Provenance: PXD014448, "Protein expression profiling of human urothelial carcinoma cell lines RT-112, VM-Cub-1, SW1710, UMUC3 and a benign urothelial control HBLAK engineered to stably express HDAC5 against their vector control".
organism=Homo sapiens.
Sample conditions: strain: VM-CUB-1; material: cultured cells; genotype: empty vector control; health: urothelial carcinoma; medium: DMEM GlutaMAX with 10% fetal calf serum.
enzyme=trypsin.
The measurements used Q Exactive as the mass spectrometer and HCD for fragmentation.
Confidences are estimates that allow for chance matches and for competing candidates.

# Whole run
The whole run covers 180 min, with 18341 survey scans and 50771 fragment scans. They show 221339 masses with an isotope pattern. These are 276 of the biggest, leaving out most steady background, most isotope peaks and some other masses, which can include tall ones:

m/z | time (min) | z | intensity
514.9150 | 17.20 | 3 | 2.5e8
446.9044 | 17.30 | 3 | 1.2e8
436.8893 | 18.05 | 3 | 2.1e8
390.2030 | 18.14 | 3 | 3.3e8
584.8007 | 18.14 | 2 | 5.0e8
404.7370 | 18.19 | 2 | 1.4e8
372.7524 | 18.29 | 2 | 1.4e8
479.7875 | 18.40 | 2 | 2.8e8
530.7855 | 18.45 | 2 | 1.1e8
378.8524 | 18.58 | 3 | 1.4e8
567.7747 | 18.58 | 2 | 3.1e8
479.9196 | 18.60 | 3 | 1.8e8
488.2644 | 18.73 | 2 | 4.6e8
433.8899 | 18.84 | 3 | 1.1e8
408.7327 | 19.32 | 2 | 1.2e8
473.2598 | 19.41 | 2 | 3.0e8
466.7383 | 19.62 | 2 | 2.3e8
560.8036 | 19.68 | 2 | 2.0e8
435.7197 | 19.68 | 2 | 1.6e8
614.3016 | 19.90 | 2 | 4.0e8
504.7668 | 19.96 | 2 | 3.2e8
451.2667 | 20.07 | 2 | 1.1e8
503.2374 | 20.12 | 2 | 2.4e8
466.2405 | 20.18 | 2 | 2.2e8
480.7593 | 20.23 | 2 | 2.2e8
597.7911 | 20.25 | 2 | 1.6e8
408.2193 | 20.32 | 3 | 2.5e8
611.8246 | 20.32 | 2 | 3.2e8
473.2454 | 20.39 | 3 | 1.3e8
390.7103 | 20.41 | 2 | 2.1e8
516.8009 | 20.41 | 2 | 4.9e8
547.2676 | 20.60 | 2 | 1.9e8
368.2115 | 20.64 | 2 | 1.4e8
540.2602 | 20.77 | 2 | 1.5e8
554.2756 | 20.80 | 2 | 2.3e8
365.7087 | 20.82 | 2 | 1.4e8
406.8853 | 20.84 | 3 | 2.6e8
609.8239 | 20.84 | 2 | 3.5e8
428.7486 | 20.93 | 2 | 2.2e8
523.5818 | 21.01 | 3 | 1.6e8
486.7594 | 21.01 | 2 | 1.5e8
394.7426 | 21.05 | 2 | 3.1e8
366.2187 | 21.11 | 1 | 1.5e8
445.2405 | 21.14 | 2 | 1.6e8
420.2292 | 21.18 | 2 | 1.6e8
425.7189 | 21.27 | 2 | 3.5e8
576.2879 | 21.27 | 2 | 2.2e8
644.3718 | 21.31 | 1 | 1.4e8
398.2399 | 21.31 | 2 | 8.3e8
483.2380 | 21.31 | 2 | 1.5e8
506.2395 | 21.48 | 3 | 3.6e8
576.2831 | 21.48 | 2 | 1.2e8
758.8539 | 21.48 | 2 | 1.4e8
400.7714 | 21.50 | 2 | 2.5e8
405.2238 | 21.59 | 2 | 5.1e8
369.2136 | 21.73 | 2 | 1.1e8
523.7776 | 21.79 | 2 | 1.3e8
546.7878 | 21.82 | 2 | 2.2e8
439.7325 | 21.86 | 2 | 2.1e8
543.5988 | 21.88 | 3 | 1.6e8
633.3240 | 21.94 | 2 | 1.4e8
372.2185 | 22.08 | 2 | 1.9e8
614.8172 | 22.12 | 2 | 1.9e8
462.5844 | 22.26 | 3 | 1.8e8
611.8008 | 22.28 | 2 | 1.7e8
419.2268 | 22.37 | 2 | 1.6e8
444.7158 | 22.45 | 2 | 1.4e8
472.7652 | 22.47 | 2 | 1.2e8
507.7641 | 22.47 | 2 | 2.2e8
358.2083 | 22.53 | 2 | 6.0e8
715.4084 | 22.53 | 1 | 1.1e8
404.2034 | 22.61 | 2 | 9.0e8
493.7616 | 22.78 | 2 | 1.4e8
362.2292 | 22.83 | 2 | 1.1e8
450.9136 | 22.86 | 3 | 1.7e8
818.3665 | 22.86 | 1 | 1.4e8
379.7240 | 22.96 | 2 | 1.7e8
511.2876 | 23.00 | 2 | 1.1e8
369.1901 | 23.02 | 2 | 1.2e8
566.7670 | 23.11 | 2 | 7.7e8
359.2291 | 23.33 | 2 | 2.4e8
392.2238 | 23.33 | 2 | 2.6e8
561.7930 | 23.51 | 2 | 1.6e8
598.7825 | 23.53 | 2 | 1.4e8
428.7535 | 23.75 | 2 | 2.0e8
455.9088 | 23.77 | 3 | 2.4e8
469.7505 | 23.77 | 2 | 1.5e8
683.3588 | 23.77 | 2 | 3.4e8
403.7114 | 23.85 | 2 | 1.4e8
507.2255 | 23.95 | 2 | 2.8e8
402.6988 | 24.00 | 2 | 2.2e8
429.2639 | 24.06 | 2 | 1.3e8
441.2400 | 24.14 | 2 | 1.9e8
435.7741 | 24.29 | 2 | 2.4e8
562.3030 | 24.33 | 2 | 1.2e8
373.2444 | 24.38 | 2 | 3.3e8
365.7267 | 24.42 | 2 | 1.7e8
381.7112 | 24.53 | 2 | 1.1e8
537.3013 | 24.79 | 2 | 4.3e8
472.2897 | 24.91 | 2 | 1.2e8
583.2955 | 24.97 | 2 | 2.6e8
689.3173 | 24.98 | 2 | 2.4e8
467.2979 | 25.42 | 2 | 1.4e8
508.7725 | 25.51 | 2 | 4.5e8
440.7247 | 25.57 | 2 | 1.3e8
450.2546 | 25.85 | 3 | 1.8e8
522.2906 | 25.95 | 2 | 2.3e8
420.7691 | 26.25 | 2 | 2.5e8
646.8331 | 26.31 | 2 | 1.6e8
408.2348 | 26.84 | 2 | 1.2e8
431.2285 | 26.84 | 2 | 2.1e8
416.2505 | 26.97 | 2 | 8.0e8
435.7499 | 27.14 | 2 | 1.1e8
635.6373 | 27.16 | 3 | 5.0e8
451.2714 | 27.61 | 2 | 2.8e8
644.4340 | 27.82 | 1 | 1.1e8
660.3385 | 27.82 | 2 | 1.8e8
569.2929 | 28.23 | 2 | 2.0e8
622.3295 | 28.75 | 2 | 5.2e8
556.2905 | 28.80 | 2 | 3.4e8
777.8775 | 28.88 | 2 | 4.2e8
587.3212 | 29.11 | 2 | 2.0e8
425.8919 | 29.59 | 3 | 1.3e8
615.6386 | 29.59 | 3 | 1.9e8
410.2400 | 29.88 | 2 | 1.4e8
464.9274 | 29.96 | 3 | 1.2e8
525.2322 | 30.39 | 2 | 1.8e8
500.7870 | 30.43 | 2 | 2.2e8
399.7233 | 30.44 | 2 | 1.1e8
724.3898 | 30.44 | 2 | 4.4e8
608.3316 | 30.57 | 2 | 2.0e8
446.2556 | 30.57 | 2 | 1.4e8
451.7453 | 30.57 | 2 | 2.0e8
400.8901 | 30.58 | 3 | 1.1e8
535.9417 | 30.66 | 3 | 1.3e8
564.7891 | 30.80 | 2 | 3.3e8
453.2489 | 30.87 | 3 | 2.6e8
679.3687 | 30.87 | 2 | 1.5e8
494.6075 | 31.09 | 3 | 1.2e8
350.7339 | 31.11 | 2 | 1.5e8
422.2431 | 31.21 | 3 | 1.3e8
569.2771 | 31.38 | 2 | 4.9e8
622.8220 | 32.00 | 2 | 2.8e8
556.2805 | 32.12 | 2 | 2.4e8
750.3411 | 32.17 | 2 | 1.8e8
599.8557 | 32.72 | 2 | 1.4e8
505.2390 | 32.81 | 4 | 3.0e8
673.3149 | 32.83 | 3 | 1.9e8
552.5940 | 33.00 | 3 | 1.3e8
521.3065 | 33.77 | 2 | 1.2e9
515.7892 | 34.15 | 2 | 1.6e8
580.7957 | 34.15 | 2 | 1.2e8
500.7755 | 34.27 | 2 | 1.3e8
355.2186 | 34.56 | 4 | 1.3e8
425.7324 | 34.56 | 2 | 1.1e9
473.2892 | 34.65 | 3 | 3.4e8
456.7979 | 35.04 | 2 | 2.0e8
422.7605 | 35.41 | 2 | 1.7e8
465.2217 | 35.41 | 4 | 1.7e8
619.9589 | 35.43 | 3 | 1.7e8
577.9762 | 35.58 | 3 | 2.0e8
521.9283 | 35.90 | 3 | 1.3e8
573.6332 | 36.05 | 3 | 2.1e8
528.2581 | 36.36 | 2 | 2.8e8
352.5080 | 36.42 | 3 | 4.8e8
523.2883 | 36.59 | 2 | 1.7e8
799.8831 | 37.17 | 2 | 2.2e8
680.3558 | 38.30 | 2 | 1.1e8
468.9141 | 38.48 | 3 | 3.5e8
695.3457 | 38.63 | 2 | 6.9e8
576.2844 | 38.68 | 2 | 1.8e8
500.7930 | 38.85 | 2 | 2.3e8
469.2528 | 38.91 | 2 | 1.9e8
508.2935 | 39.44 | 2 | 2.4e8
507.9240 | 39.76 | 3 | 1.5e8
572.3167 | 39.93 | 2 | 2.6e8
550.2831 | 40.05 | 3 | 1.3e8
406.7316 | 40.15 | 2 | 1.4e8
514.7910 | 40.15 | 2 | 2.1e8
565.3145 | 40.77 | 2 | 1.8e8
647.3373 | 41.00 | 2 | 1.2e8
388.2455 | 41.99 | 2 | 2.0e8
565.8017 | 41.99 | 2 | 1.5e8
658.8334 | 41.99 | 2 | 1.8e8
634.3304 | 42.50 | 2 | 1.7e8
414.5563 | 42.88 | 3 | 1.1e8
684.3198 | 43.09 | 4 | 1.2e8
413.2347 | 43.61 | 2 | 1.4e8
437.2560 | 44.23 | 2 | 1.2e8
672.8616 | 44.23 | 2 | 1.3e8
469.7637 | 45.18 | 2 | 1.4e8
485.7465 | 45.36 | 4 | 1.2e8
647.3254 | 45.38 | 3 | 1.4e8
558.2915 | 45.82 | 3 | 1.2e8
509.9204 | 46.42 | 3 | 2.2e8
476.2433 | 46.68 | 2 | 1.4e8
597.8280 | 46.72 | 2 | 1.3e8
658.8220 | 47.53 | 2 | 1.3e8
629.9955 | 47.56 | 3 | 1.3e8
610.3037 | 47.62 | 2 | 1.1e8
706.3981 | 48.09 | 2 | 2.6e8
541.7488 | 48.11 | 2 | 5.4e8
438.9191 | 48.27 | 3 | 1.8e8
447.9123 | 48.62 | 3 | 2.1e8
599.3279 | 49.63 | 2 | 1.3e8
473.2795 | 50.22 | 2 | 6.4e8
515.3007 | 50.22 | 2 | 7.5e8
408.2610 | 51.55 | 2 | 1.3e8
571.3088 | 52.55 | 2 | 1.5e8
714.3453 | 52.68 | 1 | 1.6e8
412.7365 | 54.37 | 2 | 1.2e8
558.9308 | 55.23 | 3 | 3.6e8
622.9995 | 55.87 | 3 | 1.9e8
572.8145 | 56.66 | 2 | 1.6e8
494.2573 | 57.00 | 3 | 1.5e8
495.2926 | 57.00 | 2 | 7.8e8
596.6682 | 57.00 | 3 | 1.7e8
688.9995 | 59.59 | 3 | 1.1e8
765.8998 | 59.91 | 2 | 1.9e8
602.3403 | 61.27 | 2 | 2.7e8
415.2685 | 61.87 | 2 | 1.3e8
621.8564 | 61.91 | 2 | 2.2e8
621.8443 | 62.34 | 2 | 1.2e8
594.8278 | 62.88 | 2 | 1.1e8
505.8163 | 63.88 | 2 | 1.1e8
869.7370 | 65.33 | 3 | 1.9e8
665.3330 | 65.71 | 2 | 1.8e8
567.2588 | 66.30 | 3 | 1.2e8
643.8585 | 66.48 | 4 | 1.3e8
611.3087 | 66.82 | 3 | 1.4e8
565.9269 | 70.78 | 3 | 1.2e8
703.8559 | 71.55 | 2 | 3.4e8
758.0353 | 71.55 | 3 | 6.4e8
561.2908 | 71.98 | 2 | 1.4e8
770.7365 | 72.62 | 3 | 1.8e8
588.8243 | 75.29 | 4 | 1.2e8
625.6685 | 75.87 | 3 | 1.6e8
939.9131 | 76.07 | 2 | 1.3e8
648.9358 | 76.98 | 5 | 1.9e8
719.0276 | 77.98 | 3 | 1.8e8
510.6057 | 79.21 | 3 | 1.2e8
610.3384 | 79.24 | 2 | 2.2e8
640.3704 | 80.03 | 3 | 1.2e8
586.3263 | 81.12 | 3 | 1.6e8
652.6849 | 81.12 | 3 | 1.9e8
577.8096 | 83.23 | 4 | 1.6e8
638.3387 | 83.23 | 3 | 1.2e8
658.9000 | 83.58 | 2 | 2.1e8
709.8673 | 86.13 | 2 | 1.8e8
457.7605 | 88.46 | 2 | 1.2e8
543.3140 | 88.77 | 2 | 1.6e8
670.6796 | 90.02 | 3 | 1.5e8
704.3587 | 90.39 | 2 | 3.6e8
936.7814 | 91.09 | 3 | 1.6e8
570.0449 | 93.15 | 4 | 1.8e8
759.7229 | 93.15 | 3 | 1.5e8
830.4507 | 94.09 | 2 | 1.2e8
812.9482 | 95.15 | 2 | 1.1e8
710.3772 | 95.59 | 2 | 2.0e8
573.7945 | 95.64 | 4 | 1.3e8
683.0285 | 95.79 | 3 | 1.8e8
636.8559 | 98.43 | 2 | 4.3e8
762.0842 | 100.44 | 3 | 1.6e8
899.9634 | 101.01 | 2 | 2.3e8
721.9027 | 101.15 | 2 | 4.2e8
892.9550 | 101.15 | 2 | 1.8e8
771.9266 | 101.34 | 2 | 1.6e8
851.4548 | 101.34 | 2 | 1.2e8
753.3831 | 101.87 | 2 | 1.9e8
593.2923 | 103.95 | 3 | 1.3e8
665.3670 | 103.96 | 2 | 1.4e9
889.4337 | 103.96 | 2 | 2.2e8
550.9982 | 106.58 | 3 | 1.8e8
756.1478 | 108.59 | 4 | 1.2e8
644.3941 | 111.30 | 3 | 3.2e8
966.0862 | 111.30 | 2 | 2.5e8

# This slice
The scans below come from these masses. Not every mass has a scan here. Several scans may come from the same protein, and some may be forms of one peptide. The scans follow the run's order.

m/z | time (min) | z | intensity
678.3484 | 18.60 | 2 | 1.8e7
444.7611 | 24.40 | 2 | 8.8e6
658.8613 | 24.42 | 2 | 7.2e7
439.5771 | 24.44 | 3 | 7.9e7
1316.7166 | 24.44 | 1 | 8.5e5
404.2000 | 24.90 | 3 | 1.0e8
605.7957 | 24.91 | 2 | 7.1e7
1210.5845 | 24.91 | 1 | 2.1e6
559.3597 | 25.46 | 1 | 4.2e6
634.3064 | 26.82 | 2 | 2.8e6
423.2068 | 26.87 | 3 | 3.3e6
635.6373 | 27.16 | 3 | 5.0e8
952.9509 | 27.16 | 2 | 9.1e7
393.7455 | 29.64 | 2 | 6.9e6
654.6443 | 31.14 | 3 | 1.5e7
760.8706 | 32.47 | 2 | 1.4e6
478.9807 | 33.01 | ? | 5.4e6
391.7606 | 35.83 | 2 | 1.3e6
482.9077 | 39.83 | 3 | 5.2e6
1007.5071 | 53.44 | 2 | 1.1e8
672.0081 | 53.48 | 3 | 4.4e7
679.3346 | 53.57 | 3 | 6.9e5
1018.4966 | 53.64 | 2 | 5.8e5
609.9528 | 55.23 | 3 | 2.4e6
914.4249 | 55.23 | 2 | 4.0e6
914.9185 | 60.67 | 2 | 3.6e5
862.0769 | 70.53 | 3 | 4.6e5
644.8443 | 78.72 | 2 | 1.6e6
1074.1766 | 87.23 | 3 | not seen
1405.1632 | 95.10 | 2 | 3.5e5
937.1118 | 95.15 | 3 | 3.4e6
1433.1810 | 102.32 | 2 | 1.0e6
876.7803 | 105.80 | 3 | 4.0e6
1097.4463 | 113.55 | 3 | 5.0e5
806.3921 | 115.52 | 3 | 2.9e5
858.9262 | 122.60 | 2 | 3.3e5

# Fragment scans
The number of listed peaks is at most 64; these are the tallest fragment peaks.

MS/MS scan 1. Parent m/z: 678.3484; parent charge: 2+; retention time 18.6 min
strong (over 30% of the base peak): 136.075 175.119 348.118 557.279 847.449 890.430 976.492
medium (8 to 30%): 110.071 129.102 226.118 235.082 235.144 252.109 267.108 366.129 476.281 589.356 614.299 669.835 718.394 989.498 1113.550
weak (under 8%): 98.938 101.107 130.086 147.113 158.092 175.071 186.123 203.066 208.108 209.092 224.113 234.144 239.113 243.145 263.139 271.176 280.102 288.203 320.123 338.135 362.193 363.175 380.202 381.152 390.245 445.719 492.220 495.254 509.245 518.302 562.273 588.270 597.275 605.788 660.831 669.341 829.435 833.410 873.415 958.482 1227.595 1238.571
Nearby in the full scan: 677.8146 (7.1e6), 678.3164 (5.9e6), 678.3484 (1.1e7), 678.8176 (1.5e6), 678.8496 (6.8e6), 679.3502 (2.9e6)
Peaks accounted for: 175.119: y1 +R; 288.203: y2 +L; 476.281: y4 +ST; 847.449: y7 +EEI; 976.492: y8 +E; 1113.550: y9 +H; 557.279: y9(2+); 1227.595: y10 +N; 614.299: y10(2+); 243.145: b2 +KN; 380.202: b3 +H; 509.245: b4 +E; 158.092: y1-17; 271.176: y2-17; 829.435: y7-18; 958.482: y8-18; 605.788: y10-17(2+); 226.118: b2-17; 362.193: b3-18; 363.175: b3-17; 492.220: b4-17; 101.107: a1; 669.341: precursor-18(2+); 669.835: precursor-17(2+); 224.113: int NH-28; 239.113: int HE-28; 252.109: int NH; 267.108: int HE; 381.152: int NHE; 110.071: immonium H
Proposed sequence: KNHEEEISTLR
Confidence in the match: high, 99%

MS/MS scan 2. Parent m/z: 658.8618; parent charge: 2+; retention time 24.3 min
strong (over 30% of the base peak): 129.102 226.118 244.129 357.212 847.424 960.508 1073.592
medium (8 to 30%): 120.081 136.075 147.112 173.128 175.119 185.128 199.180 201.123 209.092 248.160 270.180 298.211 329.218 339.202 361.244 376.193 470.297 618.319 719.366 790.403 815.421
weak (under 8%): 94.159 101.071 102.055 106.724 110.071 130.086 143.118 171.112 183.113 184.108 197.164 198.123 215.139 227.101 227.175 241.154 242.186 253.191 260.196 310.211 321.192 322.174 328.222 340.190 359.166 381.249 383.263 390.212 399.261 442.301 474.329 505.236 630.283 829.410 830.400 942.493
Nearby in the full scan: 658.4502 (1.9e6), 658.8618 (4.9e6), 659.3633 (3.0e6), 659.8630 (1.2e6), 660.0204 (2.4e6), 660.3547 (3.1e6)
Peaks accounted for: 175.119: y1 +R; 376.193: y3 +NS; 505.236: y4 +E; 618.319: y5 +I; 719.366: y6 +T; 790.403: y7 +A; 847.424: y8 +G; 960.508: y9 +L; 1073.592: y10 +I; 244.129: b2 +DK; 357.212: b3 +I; 470.297: b4 +L; 359.166: y3-17; 829.410: y8-18; 830.400: y8-17; 942.493: y9-18; 226.118: b2-18; 227.101: b2-17; 339.202: b3-18; 340.190: b3-17; 329.218: a3; 442.301: a4; 143.118: int LG-28; 171.112: int LG; 199.180: int IL-28; 215.139: int TI; 227.175: int IL; 242.186: int KI; 102.055: immonium E
Proposed sequence: DKILGATIENSR
Confidence in the match: high, 99%

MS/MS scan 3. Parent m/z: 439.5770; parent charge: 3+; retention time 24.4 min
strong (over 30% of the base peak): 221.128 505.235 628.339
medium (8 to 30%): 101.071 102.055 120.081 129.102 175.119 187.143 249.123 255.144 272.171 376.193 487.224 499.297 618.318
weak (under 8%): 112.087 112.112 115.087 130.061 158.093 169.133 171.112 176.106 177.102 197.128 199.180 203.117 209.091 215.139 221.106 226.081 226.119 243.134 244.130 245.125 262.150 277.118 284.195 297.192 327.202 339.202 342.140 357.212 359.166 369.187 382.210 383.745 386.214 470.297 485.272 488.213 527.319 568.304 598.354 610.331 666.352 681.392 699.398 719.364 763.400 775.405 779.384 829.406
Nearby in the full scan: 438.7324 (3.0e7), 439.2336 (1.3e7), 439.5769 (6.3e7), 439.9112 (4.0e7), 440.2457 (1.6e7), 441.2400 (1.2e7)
Same neutral mass as scan 2, in a different charge state and at about the same time. Recurring here: scan 2's b2, b3, b4, y1, y3, y4, y5 and y6.
Peaks accounted for: 175.119: y1 +R; 262.150: y2 +S; 376.193: y3 +N; 505.235: y4 +E; 618.318: y5 +I; 719.364: y6 +T; 244.130: b2 +DK; 357.212: b3 +I; 470.297: b4 +L; 527.319: b5 +G; 598.354: b6 +A; 699.398: b7 +T; 158.093: y1-17; 245.125: y2-17; 359.166: y3-17; 487.224: y4-18; 488.213: y4-17; 226.119: b2-18; 339.202: b3-18; 681.392: b7-18; 284.195: int ILG; 102.055: immonium E; 112.087: immonium R-17
Proposed sequence: DKILGATIENSR
Confidence in the match: high, 99%

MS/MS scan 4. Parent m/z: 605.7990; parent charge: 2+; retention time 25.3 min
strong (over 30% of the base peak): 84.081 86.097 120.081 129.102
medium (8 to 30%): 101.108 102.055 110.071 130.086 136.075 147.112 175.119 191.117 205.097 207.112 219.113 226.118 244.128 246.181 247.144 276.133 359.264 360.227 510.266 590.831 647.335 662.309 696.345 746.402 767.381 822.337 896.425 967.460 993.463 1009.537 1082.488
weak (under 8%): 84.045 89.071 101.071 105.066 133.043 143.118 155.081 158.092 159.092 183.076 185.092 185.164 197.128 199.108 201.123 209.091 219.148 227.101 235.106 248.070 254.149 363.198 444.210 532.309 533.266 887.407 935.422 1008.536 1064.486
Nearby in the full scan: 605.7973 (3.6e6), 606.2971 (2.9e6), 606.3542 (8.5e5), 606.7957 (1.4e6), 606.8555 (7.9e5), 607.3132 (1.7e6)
Peaks accounted for: 175.119: y1 +R; 363.198: y3 +TS; 510.266: y4 +F; 696.345: y5 +W; 767.381: y6 +A; 896.425: y7 +E; 967.460: y8 +A; 1082.488: y9 +D; 244.128: b2 +KD; 444.210: b4 +AE; 158.092: y1-17; 1064.486: y9-18; 226.118: b2-18; 227.101: b2-17; 101.108: a1; 84.045: immonium E-18; 84.081: immonium K-17; 102.055: immonium E; 120.081: immonium F; 159.092: immonium W
Proposed sequence: KDAEAWFTSR
Confidence in the match: high, 99%

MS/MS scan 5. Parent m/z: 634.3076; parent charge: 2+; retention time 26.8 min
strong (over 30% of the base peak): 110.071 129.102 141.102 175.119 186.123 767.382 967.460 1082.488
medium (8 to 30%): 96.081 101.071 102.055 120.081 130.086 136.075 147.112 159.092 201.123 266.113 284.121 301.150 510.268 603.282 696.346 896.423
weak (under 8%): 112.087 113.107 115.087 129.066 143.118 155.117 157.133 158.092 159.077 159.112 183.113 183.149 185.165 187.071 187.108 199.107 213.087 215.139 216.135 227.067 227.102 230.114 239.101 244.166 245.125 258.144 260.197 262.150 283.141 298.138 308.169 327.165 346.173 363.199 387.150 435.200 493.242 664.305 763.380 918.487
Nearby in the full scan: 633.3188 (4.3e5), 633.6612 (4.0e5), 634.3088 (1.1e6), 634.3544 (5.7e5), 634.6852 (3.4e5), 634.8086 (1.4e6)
Against scan 4, the neutral mass is about 57.02 Da heavier. Shared peaks include that scan's y1, y3, y4, y5, y6, y7, y8 and y9. Shifted by that mass: scan 4's b2 to 301.150.
Peaks accounted for: 175.119: y1 +R; 262.150: y2 +S; 363.199: y3 +T; 510.268: y4 +F; 696.346: y5 +W; 767.382: y6 +A; 896.423: y7 +E; 967.460: y8 +A; 1082.488: y9 +D; 186.123: b1 +[Carbamidomethyl]-K; 301.150: b2 +D; 158.092: y1-17; 245.125: y2-17; 346.173: y3-17; 493.242: y4-17; 283.141: b2-18; 284.121: b2-17; 159.077: int DA-28; 187.071: int DA; 387.150: int DAEA; 435.200: int WFT; 102.055: immonium E; 112.087: immonium R-17; 120.081: immonium F; 159.092: immonium W
Proposed sequence: [Carbamidomethyl]-KDAEAWFTSR
Confidence in the match: fairly high, 85%

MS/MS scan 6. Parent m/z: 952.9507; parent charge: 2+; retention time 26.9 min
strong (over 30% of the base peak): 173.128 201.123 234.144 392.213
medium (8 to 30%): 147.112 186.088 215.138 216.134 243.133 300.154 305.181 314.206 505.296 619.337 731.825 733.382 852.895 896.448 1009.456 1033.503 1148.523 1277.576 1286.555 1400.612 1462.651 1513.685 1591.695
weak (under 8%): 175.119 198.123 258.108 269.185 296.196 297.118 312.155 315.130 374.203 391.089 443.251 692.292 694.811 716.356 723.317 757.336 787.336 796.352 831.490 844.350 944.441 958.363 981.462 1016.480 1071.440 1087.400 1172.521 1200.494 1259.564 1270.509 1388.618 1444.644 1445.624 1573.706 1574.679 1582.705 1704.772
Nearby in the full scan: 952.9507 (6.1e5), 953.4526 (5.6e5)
Peaks accounted for: 147.112: y1 +K; 234.144: y2 +S; 305.181: y3 +A; 392.213: y4 +S; 505.296: y5 +L; 619.337: y6 +N; 733.382: y7 +N; 896.448: y8 +Y; 1033.503: y9 +H; 1148.523: y10 +D; 1277.576: y11 +E; 1462.651: y13 +GQ; 731.825: y13(2+); 1591.695: y14 +E; 796.352: y14(2+); 1704.772: y15 +L; 852.895: y15(2+); 201.123: b2 +SL; 314.206: b3 +L; 443.251: b4 +E; 1009.456: b9; 1172.521: b10 +Y; 1286.555: b11 +N; 1400.612: b12 +N; 1513.685: b13 +L; 216.134: y2-18; 374.203: y4-18; 716.356: y7-17; 1016.480: y9-17; 1259.564: y11-18; 1388.618: y12-17; 694.811: y12-17(2+); 1444.644: y13-18; 1445.624: y13-17; 723.317: y13-17(2+); 1574.679: y14-17; 787.336: y14-18(2+); 296.196: b3-18; 692.292: b12-17(2+); 1582.705: b14-18; 173.128: a2; 981.462: a9; 944.441: precursor-17(2+); 186.088: int GQ; 215.138: int LE-28; 243.133: int LE; 258.108: int QE; 297.118: int EGQ-18; 300.154: int LEG; 315.130: int EGQ
Proposed sequence: SLLEGQEDHYNNLSASK
Confidence in the match: high, 99%

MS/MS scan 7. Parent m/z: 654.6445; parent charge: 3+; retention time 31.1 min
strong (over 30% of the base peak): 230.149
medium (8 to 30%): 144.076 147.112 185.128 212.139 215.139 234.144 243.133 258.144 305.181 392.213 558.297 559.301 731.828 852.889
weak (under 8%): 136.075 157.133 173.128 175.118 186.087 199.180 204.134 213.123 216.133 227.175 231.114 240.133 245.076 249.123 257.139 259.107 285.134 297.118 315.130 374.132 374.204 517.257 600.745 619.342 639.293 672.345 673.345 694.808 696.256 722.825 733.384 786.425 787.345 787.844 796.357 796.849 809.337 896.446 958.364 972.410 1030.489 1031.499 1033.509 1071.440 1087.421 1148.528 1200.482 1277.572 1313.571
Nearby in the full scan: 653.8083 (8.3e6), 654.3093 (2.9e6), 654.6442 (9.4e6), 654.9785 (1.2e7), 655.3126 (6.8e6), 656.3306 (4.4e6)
Compared with scan 6, this peptide measures about 57.02 Da heavier. The peaks in common include scan 6's y7, y8, y9, y10, y11, y13(2+), y14(2+) and y15(2+). Moved by the same mass: that scan's b2 to 258.144.
Peaks accounted for: 147.112: y1 +K; 234.144: y2 +S; 305.181: y3 +A; 392.213: y4 +S; 619.342: y6 +NL; 733.384: y7 +N; 896.446: y8 +Y; 1033.509: y9 +H; 517.257: y9(2+); 1148.528: y10 +D; 1277.572: y11 +E; 639.293: y11(2+); 731.828: y13(2+) +GQ; 796.357: y14(2+) +E; 852.889: y15(2+) +L; 258.144: b2 +[Carbamidomethyl]-SL; 216.133: y2-18; 374.204: y4-18; 694.808: y12-17(2+); 722.825: y13-18(2+); 787.345: y14-18(2+); 787.844: y14-17(2+); 240.133: b2-18; 230.149: a2; 186.087: int GQ; 199.180: int LL-28; 215.139: int LE-28; 227.175: int LL; 243.133: int LE; 245.076: int ED; 297.118: int EGQ-18; 315.130: int EGQ; 136.075: immonium Y
Proposed sequence: [Carbamidomethyl]-SLLEGQEDHYNNLSASK
Confidence in the match: medium, 70%

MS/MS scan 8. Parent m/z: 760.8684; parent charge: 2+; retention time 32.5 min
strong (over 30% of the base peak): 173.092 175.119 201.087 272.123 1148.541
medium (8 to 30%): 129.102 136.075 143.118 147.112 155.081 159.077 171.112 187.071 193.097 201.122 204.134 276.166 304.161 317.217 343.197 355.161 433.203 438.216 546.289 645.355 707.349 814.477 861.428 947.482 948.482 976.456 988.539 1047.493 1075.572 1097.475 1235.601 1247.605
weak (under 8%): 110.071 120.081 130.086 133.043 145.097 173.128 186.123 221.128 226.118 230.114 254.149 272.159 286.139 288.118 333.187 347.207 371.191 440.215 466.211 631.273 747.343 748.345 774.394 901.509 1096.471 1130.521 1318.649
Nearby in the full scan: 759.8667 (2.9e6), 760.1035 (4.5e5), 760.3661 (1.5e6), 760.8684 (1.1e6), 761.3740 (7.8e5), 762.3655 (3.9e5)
Peaks accounted for: 175.119: y1 +R; 333.187: y3 +SA; 814.477: y8; 901.509: y9 +S; 988.539: y10 +S; 1075.572: y11 +S; 1235.601: y12 +C[Carbamidomethyl]; 187.071: b2 +DA; 286.139: b3 +V; 159.077: a2; 133.043: immonium C(cam)
Proposed sequence: DAVC[Carbamidomethyl]SSSPSVVVSAR
Confidence in the match: fairly high, 90%

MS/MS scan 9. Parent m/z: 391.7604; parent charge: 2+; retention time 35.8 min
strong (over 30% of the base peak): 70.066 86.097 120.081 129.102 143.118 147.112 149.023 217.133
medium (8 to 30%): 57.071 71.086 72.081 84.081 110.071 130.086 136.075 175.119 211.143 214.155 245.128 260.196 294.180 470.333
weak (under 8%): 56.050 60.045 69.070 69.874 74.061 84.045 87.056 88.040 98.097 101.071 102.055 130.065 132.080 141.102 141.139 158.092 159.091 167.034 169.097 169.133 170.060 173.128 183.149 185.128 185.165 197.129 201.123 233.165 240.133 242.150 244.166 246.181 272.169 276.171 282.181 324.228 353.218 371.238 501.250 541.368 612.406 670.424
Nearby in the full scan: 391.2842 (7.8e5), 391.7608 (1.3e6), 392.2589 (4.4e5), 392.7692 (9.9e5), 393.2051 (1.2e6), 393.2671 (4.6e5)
Peaks accounted for: 147.112: y1 +K; 260.196: y2 +I; 470.333: y4 +PL; 541.368: y5 +A; 242.150: b2 +QI; 129.102: y1-18; 130.086: y1-17; 101.071: a1; 214.155: a2; 282.181: int IAP; 324.228: int PLI; 70.066: immonium P; 84.045: immonium Q-17; 84.081: immonium K-17; 86.097: immonium L/I
Proposed sequence: QIAPLIK
Confidence in the match: fairly high, 90%

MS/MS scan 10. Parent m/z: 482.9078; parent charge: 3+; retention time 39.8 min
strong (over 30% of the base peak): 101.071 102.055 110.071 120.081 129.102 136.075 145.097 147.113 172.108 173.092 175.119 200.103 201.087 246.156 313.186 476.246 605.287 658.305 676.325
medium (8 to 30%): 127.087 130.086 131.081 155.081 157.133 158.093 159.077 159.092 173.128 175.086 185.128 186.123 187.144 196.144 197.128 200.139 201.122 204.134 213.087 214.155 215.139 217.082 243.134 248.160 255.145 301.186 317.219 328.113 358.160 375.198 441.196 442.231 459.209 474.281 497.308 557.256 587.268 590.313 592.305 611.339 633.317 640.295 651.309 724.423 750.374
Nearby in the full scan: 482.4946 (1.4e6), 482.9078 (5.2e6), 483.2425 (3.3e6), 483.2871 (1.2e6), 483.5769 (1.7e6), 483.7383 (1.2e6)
Peaks accounted for: 175.119: y1 +R; 246.156: y2 +A; 375.198: y3 +E; 476.246: y4 +T; 605.287: y5 +E; 676.325: y6 +A; 200.103: b2 +[Carbamidomethyl]-AA; 313.186: b3 +L; 442.231: b4 +E; 557.256: b5 +D; 658.305: b6 +T; 158.093: y1-17; 651.309: y12-17(2+); 640.295: b6-18; 101.071: a1; 172.108: a2; 157.133: int AL-28; 173.092: int AE-28; 185.128: int AL; 187.144: int TL-28; 197.128: int TL-18; 201.087: int AE; 215.139: int TL; 217.082: int DT; 243.134: int LE; 358.160: int LED; 459.209: int LEDT; 102.055: immonium E
Proposed sequence: [Carbamidomethyl]-AALEDTLAETEAR
Confidence in the match: medium, 75%

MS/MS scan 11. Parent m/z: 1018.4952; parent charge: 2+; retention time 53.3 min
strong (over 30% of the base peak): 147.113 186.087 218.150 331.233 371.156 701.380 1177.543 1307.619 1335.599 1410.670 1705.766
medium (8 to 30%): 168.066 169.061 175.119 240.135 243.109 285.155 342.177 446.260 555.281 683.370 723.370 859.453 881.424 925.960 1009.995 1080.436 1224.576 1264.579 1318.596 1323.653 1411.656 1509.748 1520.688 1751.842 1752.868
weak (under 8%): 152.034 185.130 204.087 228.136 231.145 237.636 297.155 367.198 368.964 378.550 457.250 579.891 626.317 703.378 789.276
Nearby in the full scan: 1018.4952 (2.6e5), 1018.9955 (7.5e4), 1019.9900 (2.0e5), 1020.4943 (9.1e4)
Peaks accounted for: 147.113: y1 +K; 218.150: y2 +A; 331.233: y3 +L; 446.260: y4 +D; 701.380: y7 +PGT; 859.453: y9 +SA; 1224.576: y12 +E[Cation:Na]VD; 1323.653: y13 +V; 1410.670: y14 +S; 1509.748: y15 +V; 1751.842: y18 +GGQ; 925.960: y19(2+) +V; 186.087: b2 +GQ; 285.155: b3 +V; 342.177: b4 +G; 1177.543: b12; 1264.579: b13 +S; 1705.766: b18; 683.370: y7-18; 169.061: b2-17; 1318.596: b14-17; 1009.995: precursor-17(2+); 185.130: int LA; 228.136: int QV; 243.109: int GGQ; 371.156: int DSAP; 555.281: int PGTDLA
Proposed sequence: GQVGGQVSVEVDSAPGTDLAK with a sodium ion in place of a proton (+21.982 Da); the site is not settled
Confidence in the match: fairly high, 90%

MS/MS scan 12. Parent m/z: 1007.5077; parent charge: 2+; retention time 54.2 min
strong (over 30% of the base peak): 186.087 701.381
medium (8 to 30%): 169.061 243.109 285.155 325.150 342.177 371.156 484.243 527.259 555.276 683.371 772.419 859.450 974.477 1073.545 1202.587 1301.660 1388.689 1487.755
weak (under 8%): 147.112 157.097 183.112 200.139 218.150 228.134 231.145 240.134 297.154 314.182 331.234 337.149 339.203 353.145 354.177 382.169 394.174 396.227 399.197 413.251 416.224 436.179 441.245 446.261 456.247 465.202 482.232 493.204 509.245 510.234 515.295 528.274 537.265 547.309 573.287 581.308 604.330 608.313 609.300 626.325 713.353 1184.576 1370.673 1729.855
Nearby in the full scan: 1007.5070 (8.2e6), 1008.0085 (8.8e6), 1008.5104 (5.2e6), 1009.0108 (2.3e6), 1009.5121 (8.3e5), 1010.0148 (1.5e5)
Compared with scan 11, this peptide measures about 21.97 Da lighter. Recurring here: that scan's b3, b4, y1, y2, y3, y4, y7 and y9. Moved by the same mass: that scan's y12 to 1202.587, y13 to 1301.660, y14 to 1388.689, y15 to 1487.755, y18 to 1729.855.
Peaks accounted for: 147.112: y1 +K; 218.150: y2 +A; 331.234: y3 +L; 446.261: y4 +D; 547.309: y5 +T; 604.330: y6 +G; 701.381: y7 +P; 772.419: y8 +A; 859.450: y9 +S; 974.477: y10 +D; 1073.545: y11 +V; 1202.587: y12 +E; 1301.660: y13 +V; 1388.689: y14 +S; 1487.755: y15 +V; 1729.855: y18 +GGQ; 186.087: b2 +GQ; 285.155: b3 +V; 342.177: b4 +G; 399.197: b5 +G; 527.259: b6 +Q; 626.325: b7 +V; 713.353: b8 +S; 200.139: y2-18; 683.371: y7-18; 528.274: y11-18(2+); 1184.576: y12-18; 1370.673: y14-18; 169.061: b2-17; 325.150: b4-17; 382.169: b5-17; 509.245: b6-18; 510.234: b6-17; 608.313: b7-18; 609.300: b7-17; 314.182: a4; 157.097: int VG; 228.134: int QV; 243.109: int GGQ; 371.156: int DSAP; 484.243: int PGTDL; 555.276: int PGTDLA
Proposed sequence: GQVGGQVSVEVDSAPGTDLAK
Confidence in the match: high, 99%

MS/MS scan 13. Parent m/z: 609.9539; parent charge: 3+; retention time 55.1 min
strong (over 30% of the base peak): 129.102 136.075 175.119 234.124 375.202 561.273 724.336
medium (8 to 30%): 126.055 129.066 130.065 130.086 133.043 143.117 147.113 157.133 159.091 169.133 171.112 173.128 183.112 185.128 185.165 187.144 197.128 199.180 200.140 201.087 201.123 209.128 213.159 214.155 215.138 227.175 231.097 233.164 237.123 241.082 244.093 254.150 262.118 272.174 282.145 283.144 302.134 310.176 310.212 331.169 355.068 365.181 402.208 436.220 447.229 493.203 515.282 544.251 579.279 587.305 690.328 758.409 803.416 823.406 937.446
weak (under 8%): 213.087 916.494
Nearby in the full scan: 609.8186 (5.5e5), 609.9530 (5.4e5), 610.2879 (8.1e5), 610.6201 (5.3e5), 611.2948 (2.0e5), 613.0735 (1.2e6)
Peaks accounted for: 175.119: y1 +R; 447.229: y4 +SGQ; 561.273: y5 +N; 724.336: y6 +Y; 823.406: y7 +V; 937.446: y8 +N; 262.118: b2 +NF; 375.202: b3 +I; 544.251: y5-17; 234.124: a2; 133.043: immonium C(cam); 136.075: immonium Y
Proposed sequence: NFILDQC[Carbamidomethyl]NVYNSGQR
Confidence in the match: high, 99%

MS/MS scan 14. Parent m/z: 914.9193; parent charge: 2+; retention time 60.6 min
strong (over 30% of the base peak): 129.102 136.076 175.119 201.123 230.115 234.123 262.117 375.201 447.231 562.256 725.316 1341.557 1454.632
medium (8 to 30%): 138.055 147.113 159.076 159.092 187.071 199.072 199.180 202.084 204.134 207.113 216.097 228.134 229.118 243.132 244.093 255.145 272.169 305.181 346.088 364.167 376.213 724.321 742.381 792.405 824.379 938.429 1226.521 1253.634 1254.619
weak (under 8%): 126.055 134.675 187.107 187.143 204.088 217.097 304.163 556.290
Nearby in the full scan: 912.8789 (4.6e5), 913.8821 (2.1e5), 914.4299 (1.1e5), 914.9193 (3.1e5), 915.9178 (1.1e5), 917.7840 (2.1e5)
Compared with scan 13, the neutral mass is about 0.98 Da heavier. Recurring here: scan 13's b2, b3, y1 and y4. Shifted by that mass: scan 13's y5 to 562.256, y6 to 725.316, y7 to 824.379, y8 to 938.429.
Peaks accounted for: 175.119: y1 +R; 447.231: y4 +SGQ; 562.256: y5 +N[Deamidated]; 725.316: y6 +Y; 824.379: y7 +V; 938.429: y8 +N; 1226.521: y10 +QC[Carbamidomethyl]; 1341.557: y11 +D; 1454.632: y12 +L; 262.117: b2 +NF; 375.201: b3 +I; 234.123: a2; 201.123: int LD-28; 216.097: int DQ-28; 229.118: int LD; 244.093: int DQ; 136.076: immonium Y
Proposed sequence: NFILDQC[Carbamidomethyl]NVYN[Deamidated]SGQR
Confidence in the match: fairly high, 95%

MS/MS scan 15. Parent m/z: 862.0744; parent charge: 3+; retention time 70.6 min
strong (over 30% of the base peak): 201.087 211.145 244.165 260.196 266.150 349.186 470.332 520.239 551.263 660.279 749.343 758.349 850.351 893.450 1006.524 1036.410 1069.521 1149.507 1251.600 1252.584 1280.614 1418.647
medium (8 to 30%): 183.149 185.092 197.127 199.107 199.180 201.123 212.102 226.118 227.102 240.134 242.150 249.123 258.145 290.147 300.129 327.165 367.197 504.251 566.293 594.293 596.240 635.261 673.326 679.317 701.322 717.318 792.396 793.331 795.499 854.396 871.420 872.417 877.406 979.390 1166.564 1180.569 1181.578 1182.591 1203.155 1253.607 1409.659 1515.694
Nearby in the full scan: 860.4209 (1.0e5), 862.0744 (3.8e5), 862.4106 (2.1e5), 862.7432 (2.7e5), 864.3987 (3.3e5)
Peaks accounted for: 290.147: y2 +DR; 520.239: y4 +TE; 635.261: y5 +D; 793.331: y7 +SA; 850.351: y8 +G; 979.390: y9 +E; 1036.410: y10 +G; 1149.507: y11 +L; 1418.647: y14 +PAT; 1515.694: y15 +P; 758.349: y15(2+); 199.107: b2 +TP; 504.251: b5 +SAF; 1069.521: b11; 1166.564: b12 +P; 701.322: y14-17(2+); 749.343: y15-18(2+); 258.145: a3; 240.134: int PAA; 266.150: int APP; 327.165: int PQT; 367.197: int PPAT; 566.293: int PQTPAA
Proposed sequence: TPSAFPQTPAAPPATLGEGSADTEDR
Confidence in the match: fairly high, 90%

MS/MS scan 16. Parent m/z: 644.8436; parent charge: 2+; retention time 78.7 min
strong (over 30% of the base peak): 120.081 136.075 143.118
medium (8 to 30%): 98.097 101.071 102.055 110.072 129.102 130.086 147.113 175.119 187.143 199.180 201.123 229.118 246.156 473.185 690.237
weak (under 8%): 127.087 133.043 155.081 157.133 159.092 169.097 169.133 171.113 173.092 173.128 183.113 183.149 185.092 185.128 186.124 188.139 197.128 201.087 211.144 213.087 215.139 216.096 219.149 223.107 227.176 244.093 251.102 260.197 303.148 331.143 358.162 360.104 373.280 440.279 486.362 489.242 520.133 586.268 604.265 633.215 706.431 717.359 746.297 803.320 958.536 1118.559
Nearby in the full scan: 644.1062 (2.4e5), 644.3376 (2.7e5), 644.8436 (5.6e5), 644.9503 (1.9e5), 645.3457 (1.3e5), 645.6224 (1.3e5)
Peaks accounted for: 147.113: y1 +K; 260.197: y2 +I; 373.280: y3 +L; 486.362: y4 +I; 958.536: y8; 1118.559: y9 +C[Carbamidomethyl]; 171.113: b1 +[Carbamidomethyl]-I; 331.143: b2 +C[Carbamidomethyl]; 690.237: b5 +DDE; 803.320: b6 +L; 129.102: y1-18; 130.086: y1-17; 143.118: a1; 303.148: a2; 358.162: int DEL; 360.104: int DDE; 473.185: int DDEL; 520.133: int C[Carbamidomethyl]DDE; 102.055: immonium E; 133.043: immonium C(cam)
Proposed sequence: [Carbamidomethyl]-IC[Carbamidomethyl]DDELILIK
Confidence in the match: fairly high, 90%

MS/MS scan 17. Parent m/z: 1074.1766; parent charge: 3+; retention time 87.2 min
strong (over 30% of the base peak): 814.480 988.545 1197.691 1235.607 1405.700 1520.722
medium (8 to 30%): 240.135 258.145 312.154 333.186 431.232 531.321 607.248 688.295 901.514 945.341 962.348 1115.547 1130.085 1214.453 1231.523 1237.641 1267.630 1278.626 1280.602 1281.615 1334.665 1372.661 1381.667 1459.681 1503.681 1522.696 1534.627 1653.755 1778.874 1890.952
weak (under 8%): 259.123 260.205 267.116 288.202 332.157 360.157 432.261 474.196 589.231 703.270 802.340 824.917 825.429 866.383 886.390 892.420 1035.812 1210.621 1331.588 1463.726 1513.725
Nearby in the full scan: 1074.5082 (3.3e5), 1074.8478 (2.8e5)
Against scan 8, this peptide measures about 1699.79 Da heavier. The peaks in common include scan 8's y3, y8, y9, y10 and y12.
Peaks accounted for: 333.186: y3 +SAR; 432.261: y4 +V; 531.321: y5 +V; 814.480: y8 +PSV; 901.514: y9 +S; 988.545: y10 +S; 1235.607: y12 +C[Carbamidomethyl]S; 1334.665: y13 +V; 1405.700: y14 +A; 1520.722: y15 +D; 824.917: y16(2+) +K; 1890.952: y18 +LE; 1130.085: y22(2+); 1381.667: y26(2+); 312.154: b3 +VPD; 688.295: b6 +FND; 802.340: b7 +N; 962.348: b8 +C[Carbamidomethyl]; 1231.523: b11 +PTA; 1503.681: y15-17; 1372.661: y26-18(2+); 945.341: b8-17; 240.135: int EK-18; 258.145: int EK; 360.157: int PDF; 474.196: int PDFN; 703.270: int PDFNDN
Proposed sequence: VPDFNDNC[Carbamidomethyl]PTAVLEKDAVC[Carbamidomethyl]SSSPSVVVSAR
Confidence in the match: high, 99%

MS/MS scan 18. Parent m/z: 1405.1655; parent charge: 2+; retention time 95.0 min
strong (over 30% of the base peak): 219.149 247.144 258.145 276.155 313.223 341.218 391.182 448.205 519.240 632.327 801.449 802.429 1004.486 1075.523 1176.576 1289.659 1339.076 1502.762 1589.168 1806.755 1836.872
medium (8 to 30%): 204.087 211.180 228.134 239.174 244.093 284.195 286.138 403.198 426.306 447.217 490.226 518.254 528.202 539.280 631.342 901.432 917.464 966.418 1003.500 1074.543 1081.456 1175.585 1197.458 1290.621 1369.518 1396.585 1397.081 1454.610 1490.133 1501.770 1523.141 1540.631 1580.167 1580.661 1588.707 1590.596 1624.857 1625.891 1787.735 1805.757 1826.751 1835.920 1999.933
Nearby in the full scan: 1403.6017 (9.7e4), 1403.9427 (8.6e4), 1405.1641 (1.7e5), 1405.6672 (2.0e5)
Peaks accounted for: 276.155: y2 +EK; 391.182: y3 +N[Deamidated]; 448.205: y4 +G; 519.240: y5 +A; 632.327: y6 +L; 802.429: y8 +GL; 917.464: y9 +D; 1004.486: y10 +S; 1075.523: y11 +A; 1176.576: y12 +T; 1289.659: y13 +L; 1502.762: y16 +GGV; 1836.872: y20; 1999.933: y21 +Y; 247.144: b2 +FV; 258.145: y2-18; 403.198: b4-18; 490.226: b5-18; 219.149: a2; 244.093: int AGN[Deamidated]; 284.195: int GLL; 286.138: int DGL
Proposed sequence: FVSSSSSGAYGGGYGGVLTASDGLLAGN[Deamidated]EK
Confidence in the match: high, 99%

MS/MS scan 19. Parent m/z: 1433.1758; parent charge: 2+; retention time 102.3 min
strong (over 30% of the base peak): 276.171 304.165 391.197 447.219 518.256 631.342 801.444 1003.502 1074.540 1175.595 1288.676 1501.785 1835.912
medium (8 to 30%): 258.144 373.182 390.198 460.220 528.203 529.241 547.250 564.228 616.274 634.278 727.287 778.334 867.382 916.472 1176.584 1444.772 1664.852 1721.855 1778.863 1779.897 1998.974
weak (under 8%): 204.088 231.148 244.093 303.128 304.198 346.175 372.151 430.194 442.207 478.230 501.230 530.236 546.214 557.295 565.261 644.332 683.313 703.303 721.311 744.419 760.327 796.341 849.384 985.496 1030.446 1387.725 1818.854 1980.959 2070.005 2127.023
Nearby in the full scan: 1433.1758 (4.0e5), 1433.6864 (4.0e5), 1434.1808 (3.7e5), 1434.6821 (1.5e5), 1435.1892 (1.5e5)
Peaks accounted for: 390.198: y3 +NEK; 447.219: y4 +G; 518.256: y5 +A; 631.342: y6 +L; 744.419: y7 +L; 801.444: y8 +G; 916.472: y9 +D; 1003.502: y10 +S; 1074.540: y11 +A; 1175.595: y12 +T; 1288.676: y13 +L; 1444.772: y15 +GV; 1501.785: y16 +G; 1664.852: y17 +Y; 1721.855: y18 +G; 1835.912: y20 +GG; 1998.974: y21 +Y; 2070.005: y22 +A; 2127.023: y23 +G; 304.165: b2 +[Carbamidomethyl]-FV; 391.197: b3 +S; 478.230: b4 +S; 565.261: b5 +S; 796.341: b8 +SSG; 867.382: b9 +A; 1030.446: b10 +Y; 258.144: y2-18; 430.194: y4-17; 501.230: y5-17; 985.496: y10-18; 1980.959: y21-18; 373.182: b3-18; 460.220: b4-18; 547.250: b5-18; 634.278: b6-18; 721.311: b7-18; 778.334: b8-18; 276.171: a2; 244.093: int NE; 303.128: int SSGA; 372.151: int AGNE
Proposed sequence: [Carbamidomethyl]-FVSSSSSGAYGGGYGGVLTASDGLLAGNEK
Confidence in the match: medium, 75%

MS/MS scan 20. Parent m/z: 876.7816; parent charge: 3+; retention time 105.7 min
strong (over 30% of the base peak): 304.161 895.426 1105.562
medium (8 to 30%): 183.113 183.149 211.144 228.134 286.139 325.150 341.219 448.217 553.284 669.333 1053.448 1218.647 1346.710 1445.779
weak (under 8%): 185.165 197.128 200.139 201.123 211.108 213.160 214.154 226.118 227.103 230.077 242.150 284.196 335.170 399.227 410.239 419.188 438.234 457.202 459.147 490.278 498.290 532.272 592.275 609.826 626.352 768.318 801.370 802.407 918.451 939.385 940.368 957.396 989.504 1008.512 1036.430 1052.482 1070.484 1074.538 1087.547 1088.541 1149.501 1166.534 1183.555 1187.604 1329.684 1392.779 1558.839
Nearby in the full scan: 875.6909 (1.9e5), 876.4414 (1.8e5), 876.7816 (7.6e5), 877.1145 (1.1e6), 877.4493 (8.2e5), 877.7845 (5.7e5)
Peaks accounted for: 304.161: y2 +ER; 419.188: y3 +D; 532.272: y4 +I; 669.333: y5 +H; 335.170: y5(2+); 895.426: y7 +PE; 448.217: y7(2+); 1008.512: y8 +L; 1105.562: y9 +P; 553.284: y9(2+); 1218.647: y10 +L; 609.826: y10(2+); 1346.710: y11 +Q; 1445.779: y12 +V; 228.134: b2 +LN; 457.202: b4 +ND; 957.396: b9; 1070.484: b10 +L; 1183.555: b11 +L; 1087.547: y9-18; 1088.541: y9-17; 1329.684: y11-17; 211.108: b2-17; 325.150: b3-17; 768.318: b7-17; 939.385: b9-18; 940.368: b9-17; 1053.448: b10-17; 1166.534: b11-17; 200.139: a2; 183.149: int LP-28; 185.165: int LV-28; 211.144: int LP; 213.160: int LV; 214.154: int QL-28; 227.103: int PE; 230.077: int ND; 242.150: int QL; 284.196: int GLL; 286.139: int DGL; 341.219: int LVQ; 459.147: int NNDD; 592.275: int PEHID
Proposed sequence: LNNDDNVDGLLVQLPLPEHIDER
Confidence in the match: high, 99%

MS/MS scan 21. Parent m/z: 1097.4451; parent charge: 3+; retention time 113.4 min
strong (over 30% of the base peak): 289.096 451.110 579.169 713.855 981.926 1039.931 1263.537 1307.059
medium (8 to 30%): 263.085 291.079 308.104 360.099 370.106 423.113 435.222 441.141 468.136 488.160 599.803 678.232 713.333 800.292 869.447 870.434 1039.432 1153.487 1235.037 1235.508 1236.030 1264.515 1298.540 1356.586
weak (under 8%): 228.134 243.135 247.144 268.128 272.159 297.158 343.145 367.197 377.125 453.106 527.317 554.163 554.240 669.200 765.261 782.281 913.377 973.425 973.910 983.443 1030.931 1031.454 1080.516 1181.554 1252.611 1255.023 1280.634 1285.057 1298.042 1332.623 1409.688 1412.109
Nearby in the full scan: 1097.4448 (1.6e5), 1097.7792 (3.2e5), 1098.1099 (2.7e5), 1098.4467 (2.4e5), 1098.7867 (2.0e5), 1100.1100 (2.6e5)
Peaks accounted for: 713.333: y5; 869.447: y6 +R; 435.222: y6(2+); 599.803: y9(2+) +TID; 713.855: y11(2+) +VE; 981.926: y15(2+); 1039.432: y16(2+) +D; 1153.487: y18(2+) +LD; 1235.037: y19(2+) +Y; 1263.537: y20(2+) +G; 1307.059: y21(2+) +S; 1356.586: y22(2+) +V; 1412.109: y23(2+) +Q[Ammonia-loss]; 308.104: b2 +C[Carbamidomethyl]F; 468.136: b3 +C[Carbamidomethyl]; 579.169: b4 +Q[Ammonia-loss]; 678.232: b5 +V; 765.261: b6 +S; 1080.516: y8-17; 1181.554: y9-17; 1409.688: y11-17; 973.425: y15-17(2+); 1030.931: y16-17(2+); 1255.023: y20-17(2+); 1298.042: y21-18(2+); 1298.540: y21-17(2+); 1039.931: y16(2+) M+1
Proposed sequence: C[Carbamidomethyl]FC[Carbamidomethyl]Q[Ammonia-loss]VSGYLDDC[Carbamidomethyl]TC[Carbamidomethyl]DVETIDRFNNYR
Confidence in the match: medium, 75%

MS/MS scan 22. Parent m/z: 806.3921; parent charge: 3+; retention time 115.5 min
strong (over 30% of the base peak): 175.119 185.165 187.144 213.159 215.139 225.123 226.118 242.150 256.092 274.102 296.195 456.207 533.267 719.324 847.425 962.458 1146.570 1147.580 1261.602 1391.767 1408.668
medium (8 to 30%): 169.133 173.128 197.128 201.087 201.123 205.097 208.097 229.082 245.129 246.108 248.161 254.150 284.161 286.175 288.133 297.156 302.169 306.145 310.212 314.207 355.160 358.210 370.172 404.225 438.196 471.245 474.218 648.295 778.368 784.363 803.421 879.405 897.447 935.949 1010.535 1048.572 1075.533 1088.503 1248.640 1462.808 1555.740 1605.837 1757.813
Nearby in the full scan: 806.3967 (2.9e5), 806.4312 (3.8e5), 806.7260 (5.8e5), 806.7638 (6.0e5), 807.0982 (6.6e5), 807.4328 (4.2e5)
Peaks accounted for: 175.119: y1 +R; 404.225: y3 +TQ; 533.267: y4 +E; 648.295: y5 +D; 719.324: y6 +A; 847.425: y7 +K; 962.458: y8 +D; 1075.533: y9 +L; 1146.570: y10 +A; 1261.602: y11 +D; 1408.668: y12 +F; 1555.740: y13 +F; 778.368: y13(2+); 1757.813: y15 +SD; 879.405: y15(2+); 935.949: y16(2+) +L; 1088.503: y19(2+) +FGT; 242.150: b2 +IQ; 225.123: b2-17; 284.161: int TLS-18; 288.133: int FGT-18; 302.169: int TLS; 306.145: int FGT; 1147.580: y10 M+1
Proposed sequence: IQFGTLSDFFDALDKADETQR
Confidence in the match: high, 99%

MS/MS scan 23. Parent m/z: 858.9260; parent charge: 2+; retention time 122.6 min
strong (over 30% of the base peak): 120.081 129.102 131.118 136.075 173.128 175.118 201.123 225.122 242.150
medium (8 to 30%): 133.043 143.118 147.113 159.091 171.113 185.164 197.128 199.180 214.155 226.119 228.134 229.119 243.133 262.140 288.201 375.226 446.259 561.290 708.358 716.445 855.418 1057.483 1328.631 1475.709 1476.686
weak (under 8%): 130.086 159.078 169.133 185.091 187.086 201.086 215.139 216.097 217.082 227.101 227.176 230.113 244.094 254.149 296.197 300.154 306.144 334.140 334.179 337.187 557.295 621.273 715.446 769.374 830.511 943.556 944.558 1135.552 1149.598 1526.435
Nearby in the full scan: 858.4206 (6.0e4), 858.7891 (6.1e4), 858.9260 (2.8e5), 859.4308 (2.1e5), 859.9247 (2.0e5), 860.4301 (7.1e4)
Against scan 22, the neutral mass is about 700.32 Da lighter. Recurring here: that scan's b2. Shifted by that mass: scan 22's y7 to 147.113 (y1 here), y8 to 262.140 (y2 here), y9 to 375.226 (y3 here), y10 to 446.259 (y4 here), y11 to 561.290 (y5 here).
Peaks accounted for: 147.113: y1 +K; 262.140: y2 +D; 375.226: y3 +L; 446.259: y4 +A; 561.290: y5 +D; 708.358: y6 +F; 855.418: y7 +F; 1057.483: y9 +SD; 1328.631: y12 +GTL; 1475.709: y13 +F; 242.150: b2 +IQ; 129.102: y1-18; 130.086: y1-17; 225.122: b2-17; 214.155: a2; 300.154: int DAL; 306.144: int FGT; 334.140: int FDA; 120.081: immonium F
Proposed sequence: IQFGTLSDFFDALDK
Confidence in the match: high, 99%

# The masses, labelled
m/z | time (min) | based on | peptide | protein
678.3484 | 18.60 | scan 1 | KNHEEEISTLR | KRT19 (or a close relative)
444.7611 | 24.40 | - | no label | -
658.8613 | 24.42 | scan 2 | DKILGATIENSR | KRT19 (or a close relative)
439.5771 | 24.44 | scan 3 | DKILGATIENSR | KRT19 (or a close relative)
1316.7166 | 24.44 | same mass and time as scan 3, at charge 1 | DKILGATIENSR | KRT19 (or a close relative)
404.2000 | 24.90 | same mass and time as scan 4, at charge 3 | KDAEAWFTSR | KRT19 (or a close relative)
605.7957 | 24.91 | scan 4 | KDAEAWFTSR | KRT19 (or a close relative)
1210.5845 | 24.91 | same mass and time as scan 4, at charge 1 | KDAEAWFTSR | KRT19 (or a close relative)
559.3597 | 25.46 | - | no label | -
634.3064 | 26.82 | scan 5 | [Carbamidomethyl]-KDAEAWFTSR | KRT19 (or a close relative)
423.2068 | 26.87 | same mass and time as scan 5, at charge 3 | [Carbamidomethyl]-KDAEAWFTSR | KRT19 (or a close relative)
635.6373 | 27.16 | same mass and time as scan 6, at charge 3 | SLLEGQEDHYNNLSASK | KRT19 (or a close relative)
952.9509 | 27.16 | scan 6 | SLLEGQEDHYNNLSASK | KRT19 (or a close relative)
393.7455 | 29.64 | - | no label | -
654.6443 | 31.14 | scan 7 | [Carbamidomethyl]-SLLEGQEDHYNNLSASK (uncertain) | KRT19 (or a close relative), if the peptide is right
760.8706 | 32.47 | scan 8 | DAVC[Carbamidomethyl]SSSPSVVVSAR | DSG3
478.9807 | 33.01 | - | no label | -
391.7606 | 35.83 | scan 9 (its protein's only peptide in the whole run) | QIAPLIK | XIRP2 (rests on one peptide)
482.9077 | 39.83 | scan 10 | [Carbamidomethyl]-AALEDTLAETEAR (uncertain) | KRT19 (or a close relative), if the peptide is right
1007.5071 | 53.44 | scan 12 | GQVGGQVSVEVDSAPGTDLAK | KRT19 (or a close relative)
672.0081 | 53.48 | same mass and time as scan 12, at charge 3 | GQVGGQVSVEVDSAPGTDLAK | KRT19 (or a close relative)
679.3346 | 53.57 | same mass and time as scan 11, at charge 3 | GQVGGQVSVEVDSAPGTDLAK with a sodium ion in place of a proton (+21.982 Da) (unlocalised) | KRT19 (or a close relative)
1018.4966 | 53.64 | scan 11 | GQVGGQVSVEVDSAPGTDLAK + a sodium ion in place of a proton (+21.982 Da) (site open) | KRT19 (or a close relative)
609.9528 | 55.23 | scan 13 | NFILDQC[Carbamidomethyl]NVYNSGQR | HNRNPUL2
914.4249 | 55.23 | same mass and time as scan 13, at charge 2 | NFILDQC[Carbamidomethyl]NVYNSGQR | HNRNPUL2
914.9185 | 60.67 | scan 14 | NFILDQC[Carbamidomethyl]NVYN[Deamidated]SGQR | HNRNPUL2
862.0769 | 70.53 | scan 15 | TPSAFPQTPAAPPATLGEGSADTEDR | EHMT1
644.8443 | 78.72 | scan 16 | [Carbamidomethyl]-IC[Carbamidomethyl]DDELILIK | TCP1
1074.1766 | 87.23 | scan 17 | VPDFNDNC[Carbamidomethyl]PTAVLEKDAVC[Carbamidomethyl]SSSPSVVVSAR | DSG3
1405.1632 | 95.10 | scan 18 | FVSSSSSGAYGGGYGGVLTASDGLLAGN[Deamidated]EK | KRT19 (or a close relative)
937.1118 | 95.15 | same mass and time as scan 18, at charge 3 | FVSSSSSGAYGGGYGGVLTASDGLLAGN[Deamidated]EK | KRT19 (or a close relative)
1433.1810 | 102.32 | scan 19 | [Carbamidomethyl]-FVSSSSSGAYGGGYGGVLTASDGLLAGNEK (uncertain) | KRT19 (or a close relative), if the peptide is right
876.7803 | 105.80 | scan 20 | LNNDDNVDGLLVQLPLPEHIDER | MTHFD2
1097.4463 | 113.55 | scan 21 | C[Carbamidomethyl]FC[Carbamidomethyl]Q[Ammonia-loss]VSGYLDDC[Carbamidomethyl]TC[Carbamidomethyl]DVETIDRFNNYR (uncertain) | ERO1A, if the peptide is right
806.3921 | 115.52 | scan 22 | IQFGTLSDFFDALDKADETQR | MAN2A1
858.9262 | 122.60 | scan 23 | IQFGTLSDFFDALDK | MAN2A1

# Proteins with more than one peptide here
- Scans 1, 2, 3, 4, 5, 6, 11, 12 and 18: 6 peptides of Keratin, type I cytoskeletal 19 (KRT19, P08727). These scans cover residues 52-81, 139-150, 216-247, 265-274 and 382-398 of its 400 residues. Scans 7, 10 and 19 may belong here too.
- Scans 8 and 17: 2 peptides of Desmoglein-3 (DSG3, P32926). These scans cover residues 485-514 of its 999 residues.
- Scans 22 and 23: 2 peptides of Alpha-mannosidase 2 (MAN2A1, Q16706). These scans cover residues 459-479 of its 1144 residues.